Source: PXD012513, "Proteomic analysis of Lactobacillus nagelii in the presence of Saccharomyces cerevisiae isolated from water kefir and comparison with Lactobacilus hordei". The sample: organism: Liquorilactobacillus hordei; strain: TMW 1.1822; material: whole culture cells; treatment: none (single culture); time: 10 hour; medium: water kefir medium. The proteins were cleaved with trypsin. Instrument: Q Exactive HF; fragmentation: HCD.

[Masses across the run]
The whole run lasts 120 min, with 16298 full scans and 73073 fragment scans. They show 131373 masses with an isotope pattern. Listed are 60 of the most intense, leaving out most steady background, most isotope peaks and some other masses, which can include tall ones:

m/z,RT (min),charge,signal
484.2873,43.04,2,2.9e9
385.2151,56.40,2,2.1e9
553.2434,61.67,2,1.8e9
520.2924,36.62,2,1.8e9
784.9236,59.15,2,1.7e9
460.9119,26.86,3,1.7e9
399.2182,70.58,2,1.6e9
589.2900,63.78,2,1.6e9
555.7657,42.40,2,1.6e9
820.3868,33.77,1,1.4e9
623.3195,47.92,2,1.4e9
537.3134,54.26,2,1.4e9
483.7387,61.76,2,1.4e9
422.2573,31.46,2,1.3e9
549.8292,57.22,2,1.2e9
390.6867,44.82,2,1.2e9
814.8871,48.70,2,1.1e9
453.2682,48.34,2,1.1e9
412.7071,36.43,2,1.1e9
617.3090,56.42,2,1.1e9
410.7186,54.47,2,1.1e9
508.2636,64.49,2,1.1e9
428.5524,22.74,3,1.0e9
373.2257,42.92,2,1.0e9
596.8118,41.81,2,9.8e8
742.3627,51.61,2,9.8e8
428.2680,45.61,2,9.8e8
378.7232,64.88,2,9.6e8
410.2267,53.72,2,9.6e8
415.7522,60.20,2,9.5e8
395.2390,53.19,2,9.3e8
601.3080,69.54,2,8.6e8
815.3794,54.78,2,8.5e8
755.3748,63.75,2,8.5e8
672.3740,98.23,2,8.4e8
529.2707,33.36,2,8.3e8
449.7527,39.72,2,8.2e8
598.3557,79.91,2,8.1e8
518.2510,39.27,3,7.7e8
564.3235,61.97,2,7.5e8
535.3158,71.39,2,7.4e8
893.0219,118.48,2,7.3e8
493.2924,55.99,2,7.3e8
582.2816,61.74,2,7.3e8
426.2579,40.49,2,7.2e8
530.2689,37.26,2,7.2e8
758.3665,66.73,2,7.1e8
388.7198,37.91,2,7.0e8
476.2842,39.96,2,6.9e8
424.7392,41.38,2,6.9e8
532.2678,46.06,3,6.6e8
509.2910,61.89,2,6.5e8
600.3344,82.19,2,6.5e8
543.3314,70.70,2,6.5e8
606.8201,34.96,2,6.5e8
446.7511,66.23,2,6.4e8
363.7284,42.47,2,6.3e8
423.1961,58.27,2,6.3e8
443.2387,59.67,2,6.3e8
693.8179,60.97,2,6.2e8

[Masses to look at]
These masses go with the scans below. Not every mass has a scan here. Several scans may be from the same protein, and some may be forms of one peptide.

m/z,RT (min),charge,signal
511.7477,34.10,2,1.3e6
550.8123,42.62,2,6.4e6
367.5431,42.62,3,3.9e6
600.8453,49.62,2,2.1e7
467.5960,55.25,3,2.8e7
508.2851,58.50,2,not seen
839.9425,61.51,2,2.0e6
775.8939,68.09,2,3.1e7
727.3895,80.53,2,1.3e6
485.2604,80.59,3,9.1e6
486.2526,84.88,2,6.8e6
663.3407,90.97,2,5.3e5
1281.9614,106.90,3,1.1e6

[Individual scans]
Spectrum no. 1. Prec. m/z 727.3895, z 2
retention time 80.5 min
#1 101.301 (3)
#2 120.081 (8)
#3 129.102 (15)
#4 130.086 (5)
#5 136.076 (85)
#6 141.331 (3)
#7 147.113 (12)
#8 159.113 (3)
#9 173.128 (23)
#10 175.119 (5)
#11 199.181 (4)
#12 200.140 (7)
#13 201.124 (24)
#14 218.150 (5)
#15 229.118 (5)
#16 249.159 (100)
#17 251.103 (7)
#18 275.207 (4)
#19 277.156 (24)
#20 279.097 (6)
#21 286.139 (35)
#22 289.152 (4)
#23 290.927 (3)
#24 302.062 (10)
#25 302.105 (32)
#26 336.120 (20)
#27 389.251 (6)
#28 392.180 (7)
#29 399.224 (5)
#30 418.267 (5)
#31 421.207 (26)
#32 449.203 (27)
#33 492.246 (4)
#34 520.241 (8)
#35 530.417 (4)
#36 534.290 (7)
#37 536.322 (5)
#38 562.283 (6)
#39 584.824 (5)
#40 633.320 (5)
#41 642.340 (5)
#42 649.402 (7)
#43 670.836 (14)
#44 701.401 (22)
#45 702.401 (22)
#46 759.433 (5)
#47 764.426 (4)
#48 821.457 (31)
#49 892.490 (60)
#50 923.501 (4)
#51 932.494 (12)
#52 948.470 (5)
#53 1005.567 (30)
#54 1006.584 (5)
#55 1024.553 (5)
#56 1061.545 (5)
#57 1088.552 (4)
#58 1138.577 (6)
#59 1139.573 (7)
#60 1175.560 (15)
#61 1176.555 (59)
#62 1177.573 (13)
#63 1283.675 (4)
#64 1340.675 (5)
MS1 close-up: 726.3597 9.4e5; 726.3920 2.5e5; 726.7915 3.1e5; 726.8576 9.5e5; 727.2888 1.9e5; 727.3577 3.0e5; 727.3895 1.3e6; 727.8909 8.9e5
Ion assignments: 147.113 (y1), 275.207 (y2), 389.251 (y3), 536.322 (y4), 649.402 (y5), 764.426 (y6), 821.457 (y7), 892.490 (y8), 1005.567 (y9), 584.824 (y10^2), 1283.675 (y11), 642.340 (y11^2), 1340.675 (y12), 670.836 (y12^2), 286.139 (b3), 449.203 (b4), 562.283 (b5), 633.320 (b6), 129.102 (y1-H2O), 130.086 (y1-NH3), 421.207 (a4), 534.290 (a5), 336.120 (internal-GDY), 120.081 (imm. F), 136.076 (imm. Y)
Call: IGDYLAGDLFNKK [0.99]
Looks chimeric with: YIDETEPWSLAK/2 at m/z 726.36, with 218.150 (y2), 277.156 (b2), 392.180 (b3), 418.267 (y4), 701.401 (y6), 1175.560 (y10)

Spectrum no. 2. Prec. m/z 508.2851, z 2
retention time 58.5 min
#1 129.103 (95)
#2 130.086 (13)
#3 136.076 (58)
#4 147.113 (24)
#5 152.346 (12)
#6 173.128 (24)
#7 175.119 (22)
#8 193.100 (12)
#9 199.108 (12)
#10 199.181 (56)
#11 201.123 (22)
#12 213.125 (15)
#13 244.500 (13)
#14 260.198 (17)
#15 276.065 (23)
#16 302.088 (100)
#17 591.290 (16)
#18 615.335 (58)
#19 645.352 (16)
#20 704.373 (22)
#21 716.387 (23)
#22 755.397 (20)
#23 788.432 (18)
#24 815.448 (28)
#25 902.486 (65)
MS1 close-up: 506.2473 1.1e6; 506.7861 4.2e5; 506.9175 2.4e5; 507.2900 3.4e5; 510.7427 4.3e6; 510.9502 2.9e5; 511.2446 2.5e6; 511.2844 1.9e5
Ion assignments: 147.113 (y1), 260.198 (y2), 615.335 (y5), 716.387 (y6), 815.448 (y7), 902.486 (y8), 201.123 (b2), 129.103 (y1-H2O), 130.086 (y1-NH3), 173.128 (a2)
Call: ISVTPEELK [0.99]

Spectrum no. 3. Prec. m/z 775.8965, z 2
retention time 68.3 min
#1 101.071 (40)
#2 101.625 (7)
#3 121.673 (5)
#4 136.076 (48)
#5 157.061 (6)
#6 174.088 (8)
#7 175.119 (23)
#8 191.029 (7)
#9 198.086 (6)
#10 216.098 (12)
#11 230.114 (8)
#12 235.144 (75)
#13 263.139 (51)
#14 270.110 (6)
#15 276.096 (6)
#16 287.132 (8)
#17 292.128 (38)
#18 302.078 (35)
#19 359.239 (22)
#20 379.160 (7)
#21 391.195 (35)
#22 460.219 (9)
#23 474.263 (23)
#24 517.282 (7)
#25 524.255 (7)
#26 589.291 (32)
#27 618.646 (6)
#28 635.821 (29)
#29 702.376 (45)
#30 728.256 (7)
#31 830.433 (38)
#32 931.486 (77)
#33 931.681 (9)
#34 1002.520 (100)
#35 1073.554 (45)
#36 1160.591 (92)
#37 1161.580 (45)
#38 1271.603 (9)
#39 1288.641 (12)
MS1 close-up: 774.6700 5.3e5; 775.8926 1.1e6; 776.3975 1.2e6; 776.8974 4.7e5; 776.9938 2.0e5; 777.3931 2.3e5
Ion assignments: 175.119 (y1), 359.239 (y3), 474.263 (y4), 589.291 (y5), 702.376 (y6), 830.433 (y7), 931.486 (y8), 1002.520 (y9), 1073.554 (y10), 1160.591 (y11), 1288.641 (y12), 263.139 (b2), 391.195 (b3), 1271.603 (y12-NH3), 635.821 (y12-H2O^2), 460.219 (b4-H2O), 235.144 (a2), 198.086 (internal-QS-H2O), 216.098 (internal-QS), 230.114 (internal-TQ), 287.132 (internal-QSA), 292.128 (internal-YQ), 379.160 (internal-YQS), 101.071 (imm. Q), 136.076 (imm. Y)
Call: VYQSAATQIDDAIR [0.99]

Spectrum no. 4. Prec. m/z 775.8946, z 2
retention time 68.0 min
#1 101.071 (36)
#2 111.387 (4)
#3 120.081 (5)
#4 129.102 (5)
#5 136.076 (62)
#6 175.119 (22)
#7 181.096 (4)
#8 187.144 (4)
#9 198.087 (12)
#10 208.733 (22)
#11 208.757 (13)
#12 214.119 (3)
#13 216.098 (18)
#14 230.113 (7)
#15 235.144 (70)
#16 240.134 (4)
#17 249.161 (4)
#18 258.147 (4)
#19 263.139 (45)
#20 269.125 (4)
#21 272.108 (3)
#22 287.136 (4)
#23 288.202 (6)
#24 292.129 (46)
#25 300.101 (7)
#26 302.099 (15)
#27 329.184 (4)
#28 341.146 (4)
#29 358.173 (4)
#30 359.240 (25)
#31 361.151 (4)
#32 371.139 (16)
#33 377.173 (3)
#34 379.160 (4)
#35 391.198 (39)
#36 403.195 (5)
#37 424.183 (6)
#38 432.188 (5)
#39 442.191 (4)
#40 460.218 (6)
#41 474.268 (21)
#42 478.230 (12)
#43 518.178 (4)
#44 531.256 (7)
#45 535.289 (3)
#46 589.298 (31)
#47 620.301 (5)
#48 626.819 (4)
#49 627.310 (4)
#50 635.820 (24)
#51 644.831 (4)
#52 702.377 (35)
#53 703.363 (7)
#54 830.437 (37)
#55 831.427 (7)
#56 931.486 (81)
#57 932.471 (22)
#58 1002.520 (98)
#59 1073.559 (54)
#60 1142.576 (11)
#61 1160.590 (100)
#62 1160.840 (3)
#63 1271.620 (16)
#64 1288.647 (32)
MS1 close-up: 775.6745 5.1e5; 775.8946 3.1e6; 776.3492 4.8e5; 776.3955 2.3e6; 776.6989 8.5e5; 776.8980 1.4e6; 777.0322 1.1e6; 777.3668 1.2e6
Same precursor as scan 3 and at about the same time. Recurring here: scan 3's y5, y6, y7, y8, y9, y10, y11 and y12.
Ion assignments: 175.119 (y1), 288.202 (y2), 359.240 (y3), 474.268 (y4), 589.298 (y5), 702.377 (y6), 830.437 (y7), 931.486 (y8), 1002.520 (y9), 1073.559 (y10), 1160.590 (y11), 1288.647 (y12), 644.831 (y12^2), 263.139 (b2), 391.198 (b3), 478.230 (b4), 620.301 (b6), 1142.576 (y11-H2O), 1271.620 (y12-NH3), 635.820 (y12-H2O^2), 460.218 (b4-H2O), 531.256 (b5-H2O), 235.144 (a2), 198.087 (internal-QS-H2O), 216.098 (internal-QS), 230.113 (internal-TQ), 269.125 (internal-QSA-H2O), 287.136 (internal-QSA), 292.129 (internal-YQ), 302.099 (internal-DDA), 358.173 (internal-QSAA), 361.151 (internal-YQS-H2O), 379.160 (internal-YQS), 101.071 (imm. Q), 136.076 (imm. Y)
Call: VYQSAATQIDDAIR [0.99]

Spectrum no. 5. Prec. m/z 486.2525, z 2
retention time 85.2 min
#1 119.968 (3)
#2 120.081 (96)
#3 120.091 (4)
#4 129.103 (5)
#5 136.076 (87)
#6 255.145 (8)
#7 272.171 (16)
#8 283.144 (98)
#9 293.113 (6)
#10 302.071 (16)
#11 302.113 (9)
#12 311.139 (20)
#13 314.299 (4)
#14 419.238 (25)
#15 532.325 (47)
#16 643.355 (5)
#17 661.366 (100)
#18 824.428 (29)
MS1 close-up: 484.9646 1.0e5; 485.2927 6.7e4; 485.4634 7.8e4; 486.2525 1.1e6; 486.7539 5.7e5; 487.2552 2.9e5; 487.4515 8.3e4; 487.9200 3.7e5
Ion assignments: 272.171 (y2), 419.238 (y3), 532.325 (y4), 661.366 (y5), 824.428 (y6), 311.139 (b2), 255.145 (y2-NH3), 643.355 (y5-H2O), 283.144 (a2), 293.113 (internal-YE), 120.081 (imm. F), 136.076 (imm. Y)
Call: FYELFPR [0.99]

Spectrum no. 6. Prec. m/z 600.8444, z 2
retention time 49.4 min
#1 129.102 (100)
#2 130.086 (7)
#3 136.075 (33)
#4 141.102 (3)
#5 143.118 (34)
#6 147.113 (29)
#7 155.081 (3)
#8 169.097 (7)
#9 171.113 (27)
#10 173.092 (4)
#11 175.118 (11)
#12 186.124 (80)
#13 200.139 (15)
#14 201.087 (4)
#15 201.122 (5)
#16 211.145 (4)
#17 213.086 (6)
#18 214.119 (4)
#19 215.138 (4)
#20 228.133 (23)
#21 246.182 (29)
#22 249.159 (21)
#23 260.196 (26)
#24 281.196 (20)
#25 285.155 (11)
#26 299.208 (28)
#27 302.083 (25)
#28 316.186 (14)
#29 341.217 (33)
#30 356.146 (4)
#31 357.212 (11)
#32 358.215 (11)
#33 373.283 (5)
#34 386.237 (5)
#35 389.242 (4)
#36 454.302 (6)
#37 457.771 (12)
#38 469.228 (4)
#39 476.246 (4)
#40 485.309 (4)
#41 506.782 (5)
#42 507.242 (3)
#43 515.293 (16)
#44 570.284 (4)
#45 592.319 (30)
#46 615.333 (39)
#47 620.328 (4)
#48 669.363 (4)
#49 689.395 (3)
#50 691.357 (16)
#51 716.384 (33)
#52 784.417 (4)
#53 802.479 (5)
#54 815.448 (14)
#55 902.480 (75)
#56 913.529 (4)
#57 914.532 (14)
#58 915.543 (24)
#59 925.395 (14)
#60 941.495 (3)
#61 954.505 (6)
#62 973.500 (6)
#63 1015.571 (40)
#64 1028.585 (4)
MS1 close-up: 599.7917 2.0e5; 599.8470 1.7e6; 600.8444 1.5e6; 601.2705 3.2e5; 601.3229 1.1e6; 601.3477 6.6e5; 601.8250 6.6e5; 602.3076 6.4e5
Against scan 2, this peptide measures about 185.12 Da heavier. Shared peaks include that scan's y1, y2, y5, y6, y7 and y8. Moved by the same mass: scan 2's b2 to 386.237 (b4 here).
Ion assignments: 147.113 (y1), 260.196 (y2), 389.242 (y3), 615.333 (y5), 716.384 (y6), 815.448 (y7), 902.480 (y8), 1015.571 (y9), 186.124 (b2), 299.208 (b3), 386.237 (b4), 485.309 (b5), 941.495 (b9), 129.102 (y1-H2O), 130.086 (y1-NH3), 169.097 (b2-NH3), 281.196 (b3-H2O), 356.146 (internal-PEE), 469.228 (internal-PEEL)
Call: GKISVTPEELK [0.99]

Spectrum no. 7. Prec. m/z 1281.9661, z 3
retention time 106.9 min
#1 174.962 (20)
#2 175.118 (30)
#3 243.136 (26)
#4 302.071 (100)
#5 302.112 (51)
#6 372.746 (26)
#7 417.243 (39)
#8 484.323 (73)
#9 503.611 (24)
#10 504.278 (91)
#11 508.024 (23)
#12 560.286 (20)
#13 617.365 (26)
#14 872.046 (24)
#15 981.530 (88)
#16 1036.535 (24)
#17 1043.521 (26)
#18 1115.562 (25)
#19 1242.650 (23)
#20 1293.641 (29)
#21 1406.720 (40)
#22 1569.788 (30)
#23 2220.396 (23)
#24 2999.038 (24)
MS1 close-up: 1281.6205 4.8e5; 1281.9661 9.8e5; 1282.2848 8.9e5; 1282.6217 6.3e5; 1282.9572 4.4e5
Ion assignments: 417.243 (y4), 504.278 (y5), 617.365 (y6), 1036.535 (y9), 1293.641 (y11), 1406.720 (y12), 1569.788 (y13), 560.286 (b5), 1043.521 (b9), 1242.650 (b11)
Call: KVNSMNQQIAQEWQGQAFNAYLEQYQQLSGNVK isolated at M+1 [0.80]

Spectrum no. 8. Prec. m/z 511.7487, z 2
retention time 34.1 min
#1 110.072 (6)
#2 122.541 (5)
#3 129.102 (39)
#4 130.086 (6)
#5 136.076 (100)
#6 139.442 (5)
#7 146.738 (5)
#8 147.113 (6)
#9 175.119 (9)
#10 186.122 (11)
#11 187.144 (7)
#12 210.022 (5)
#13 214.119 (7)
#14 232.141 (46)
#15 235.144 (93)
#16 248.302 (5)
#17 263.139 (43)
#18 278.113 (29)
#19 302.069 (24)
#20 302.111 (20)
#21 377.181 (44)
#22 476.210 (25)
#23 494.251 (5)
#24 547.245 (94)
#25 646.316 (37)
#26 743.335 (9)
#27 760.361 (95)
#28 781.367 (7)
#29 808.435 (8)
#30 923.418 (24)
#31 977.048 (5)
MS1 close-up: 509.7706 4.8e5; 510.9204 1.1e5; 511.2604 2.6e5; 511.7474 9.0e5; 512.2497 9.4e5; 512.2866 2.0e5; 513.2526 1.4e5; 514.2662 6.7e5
Ion assignments: 175.119 (y1), 232.141 (y2), 476.210 (y4), 547.245 (y5), 646.316 (y6), 760.361 (y7), 923.418 (y8), 263.139 (b2), 377.181 (b3), 743.335 (y7-NH3), 235.144 (a2), 186.122 (internal-NV-CO), 214.119 (internal-NV), 278.113 (internal-YN), 136.076 (imm. Y)
Call: VYNVAEDGR [0.99]

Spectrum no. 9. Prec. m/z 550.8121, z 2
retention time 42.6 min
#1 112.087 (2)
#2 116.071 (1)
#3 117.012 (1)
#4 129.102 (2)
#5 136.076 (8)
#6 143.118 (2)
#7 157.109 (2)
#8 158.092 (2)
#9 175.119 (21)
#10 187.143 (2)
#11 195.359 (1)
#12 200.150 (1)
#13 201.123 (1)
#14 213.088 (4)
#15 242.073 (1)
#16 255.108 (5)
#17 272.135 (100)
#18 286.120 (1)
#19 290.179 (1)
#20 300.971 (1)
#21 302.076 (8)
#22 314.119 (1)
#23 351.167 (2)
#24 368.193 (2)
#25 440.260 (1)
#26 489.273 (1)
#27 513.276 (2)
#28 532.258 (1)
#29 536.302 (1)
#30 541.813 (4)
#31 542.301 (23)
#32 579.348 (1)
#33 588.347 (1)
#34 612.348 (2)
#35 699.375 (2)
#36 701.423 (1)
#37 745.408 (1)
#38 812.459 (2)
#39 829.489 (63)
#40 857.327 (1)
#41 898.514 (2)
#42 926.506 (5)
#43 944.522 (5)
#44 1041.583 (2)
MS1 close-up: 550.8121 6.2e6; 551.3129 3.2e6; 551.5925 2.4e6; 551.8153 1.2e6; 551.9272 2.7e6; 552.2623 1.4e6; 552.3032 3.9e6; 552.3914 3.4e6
Ion assignments: 175.119 (y1), 829.489 (y7), 944.522 (y8), 272.135 (b2), 812.459 (b7), 926.506 (b8), 157.109 (y1-H2O), 158.092 (y1-NH3), 699.375 (y6-NH3), 255.108 (b2-NH3), 368.193 (b3-NH3), 898.514 (a8), 541.813 (precursor-H2O^2), 542.301 (precursor-NH3^2), 112.087 (imm. R-NH3)
Call: RDLLDAKNR [0.99]

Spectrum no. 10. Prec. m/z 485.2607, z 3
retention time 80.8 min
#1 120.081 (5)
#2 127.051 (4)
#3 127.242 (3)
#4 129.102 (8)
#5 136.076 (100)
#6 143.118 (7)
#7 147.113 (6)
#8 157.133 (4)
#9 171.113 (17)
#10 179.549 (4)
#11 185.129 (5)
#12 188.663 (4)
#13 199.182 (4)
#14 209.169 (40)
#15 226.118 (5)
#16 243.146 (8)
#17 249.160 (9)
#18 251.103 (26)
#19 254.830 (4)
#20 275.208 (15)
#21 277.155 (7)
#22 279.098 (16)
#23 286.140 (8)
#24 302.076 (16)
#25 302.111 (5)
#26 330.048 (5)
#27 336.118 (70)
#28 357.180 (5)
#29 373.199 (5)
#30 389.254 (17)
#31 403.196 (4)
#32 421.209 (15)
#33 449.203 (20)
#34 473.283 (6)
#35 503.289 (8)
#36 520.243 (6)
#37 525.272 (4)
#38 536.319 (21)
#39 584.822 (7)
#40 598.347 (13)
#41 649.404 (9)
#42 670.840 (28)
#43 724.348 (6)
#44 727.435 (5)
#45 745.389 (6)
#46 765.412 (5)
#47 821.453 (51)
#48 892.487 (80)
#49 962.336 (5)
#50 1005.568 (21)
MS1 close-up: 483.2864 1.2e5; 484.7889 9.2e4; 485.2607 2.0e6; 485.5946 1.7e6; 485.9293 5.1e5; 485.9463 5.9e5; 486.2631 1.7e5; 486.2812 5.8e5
The same neutral mass as scan 1, at another charge and at about the same time. The peaks in common include that scan's y3, y4, y5, y7, y8, y9, y10^2 and y12^2.
Ion assignments: 147.113 (y1), 275.208 (y2), 389.254 (y3), 536.319 (y4), 649.404 (y5), 821.453 (y7), 892.487 (y8), 1005.568 (y9), 503.289 (y9^2), 584.822 (y10^2), 670.840 (y12^2), 171.113 (b2), 286.140 (b3), 449.203 (b4), 129.102 (y1-H2O), 143.118 (a2), 421.209 (a4), 157.133 (internal-LA-CO), 185.129 (internal-LA), 243.146 (internal-NK), 249.160 (internal-YL-CO), 251.103 (internal-DY-CO), 277.155 (internal-YL), 279.098 (internal-DY), 336.118 (internal-GDY), 357.180 (internal-LAGD), 120.081 (imm. F), 136.076 (imm. Y)
Call: IGDYLAGDLFNKK [0.99]

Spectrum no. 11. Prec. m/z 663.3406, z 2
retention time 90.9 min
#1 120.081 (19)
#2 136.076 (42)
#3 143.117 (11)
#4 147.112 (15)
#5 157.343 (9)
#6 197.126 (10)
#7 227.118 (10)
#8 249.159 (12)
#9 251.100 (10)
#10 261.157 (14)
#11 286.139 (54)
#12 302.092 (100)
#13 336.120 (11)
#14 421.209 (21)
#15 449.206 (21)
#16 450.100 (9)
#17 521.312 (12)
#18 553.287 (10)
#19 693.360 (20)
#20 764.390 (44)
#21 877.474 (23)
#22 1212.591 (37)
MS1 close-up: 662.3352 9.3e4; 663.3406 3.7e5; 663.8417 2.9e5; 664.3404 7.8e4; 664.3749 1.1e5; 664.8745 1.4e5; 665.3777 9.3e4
Compared with scan 10, the neutral mass is about 128.09 Da lighter. Shared peaks include that scan's b3, b4 and y1. Moved by the same mass: that scan's y3 to 261.157 (y2 here), y5 to 521.312 (y4 here), y7 to 693.360 (y6 here), y8 to 764.390 (y7 here), y9 to 877.474 (y8 here).
Ion assignments: 147.112 (y1), 261.157 (y2), 521.312 (y4), 693.360 (y6), 764.390 (y7), 877.474 (y8), 1212.591 (y11), 286.139 (b3), 449.206 (b4), 143.117 (a2), 421.209 (a4), 336.120 (internal-GDY), 120.081 (imm. F), 136.076 (imm. Y)
Call: IGDYLAGDLFNK [0.99]

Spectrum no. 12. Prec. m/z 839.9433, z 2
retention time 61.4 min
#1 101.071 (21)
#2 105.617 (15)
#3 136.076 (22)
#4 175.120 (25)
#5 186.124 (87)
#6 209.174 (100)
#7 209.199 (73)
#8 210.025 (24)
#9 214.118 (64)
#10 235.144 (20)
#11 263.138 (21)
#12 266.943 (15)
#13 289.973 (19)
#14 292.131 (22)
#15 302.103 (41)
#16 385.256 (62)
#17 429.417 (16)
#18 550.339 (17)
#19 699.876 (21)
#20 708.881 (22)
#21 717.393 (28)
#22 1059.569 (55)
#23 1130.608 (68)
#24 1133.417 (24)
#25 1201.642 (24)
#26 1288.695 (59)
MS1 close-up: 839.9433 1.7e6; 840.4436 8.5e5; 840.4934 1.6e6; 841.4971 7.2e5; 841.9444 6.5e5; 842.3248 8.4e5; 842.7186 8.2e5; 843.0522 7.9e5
Compared with scan 3, the neutral mass is about 128.09 Da heavier. Recurring here: that scan's b2. Shifted by that mass: that scan's y5 to 717.393 (y6 here), y8 to 1059.569 (y9 here), y9 to 1130.608 (y10 here), y10 to 1201.642 (y11 here), y11 to 1288.695 (y12 here).
Ion assignments: 717.393 (y6), 1059.569 (y9), 1130.608 (y10), 1201.642 (y11), 1288.695 (y12), 708.881 (y13^2), 263.138 (b2), 699.876 (y13-H2O^2), 235.144 (a2), 101.071 (imm. Q), 136.076 (imm. Y)
Call: VYQSAATQIDDAIRK [0.90]

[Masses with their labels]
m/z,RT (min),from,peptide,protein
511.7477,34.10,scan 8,VYNVAEDGR,Crp/Fnr family transcriptional regulator (A0A3S6QX15)
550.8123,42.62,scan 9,RDLLDAKNR,Crp/Fnr family transcriptional regulator (A0A3S6QX15)
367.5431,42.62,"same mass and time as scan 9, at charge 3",RDLLDAKNR,Crp/Fnr family transcriptional regulator (A0A3S6QX15)
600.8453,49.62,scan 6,GKISVTPEELK,ESAT-6-like protein (A0A3S6QRY0)
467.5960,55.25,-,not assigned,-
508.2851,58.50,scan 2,ISVTPEELK,ESAT-6-like protein (A0A3S6QRY0)
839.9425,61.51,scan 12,VYQSAATQIDDAIRK,ESAT-6-like protein (A0A3S6QRY0)
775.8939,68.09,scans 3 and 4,VYQSAATQIDDAIR,ESAT-6-like protein (A0A3S6QRY0)
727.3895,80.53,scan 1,IGDYLAGDLFNKK,Short-chain dehydrogenase (A0A3Q8CA16)
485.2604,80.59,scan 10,IGDYLAGDLFNKK,Short-chain dehydrogenase (A0A3Q8CA16)
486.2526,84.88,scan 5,FYELFPR,Short-chain dehydrogenase (A0A3Q8CA16)
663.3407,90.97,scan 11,IGDYLAGDLFNK,Short-chain dehydrogenase (A0A3Q8CA16)
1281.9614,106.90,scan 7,KVNSMNQQIAQEWQGQAFNAYLEQYQQLSGNVK isolated at M+1 (uncertain),"ESAT-6-like protein (A0A3S6QRY0), if the peptide is right"

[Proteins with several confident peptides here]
- Scans 1, 5, 10 and 11: 3 peptides of Short-chain dehydrogenase (BSQ49_07770, A0A3Q8CA16, Liquorilactobacillus hordei). These scans cover residues 250-269 of its 269 residues.
- Scans 2, 3, 4, 6 and 12: 4 peptides of ESAT-6-like protein (BSQ49_01715, A0A3S6QRY0, Liquorilactobacillus hordei). These scans cover residues 3-13 and 18-32 of its 98 residues. Scan 7 may belong here too.
- Scans 8 and 9: 2 peptides of Crp/Fnr family transcriptional regulator (BSQ49_11605, A0A3S6QX15, Liquorilactobacillus hordei). These scans cover residues 61-69 and 145-153 of its 213 residues.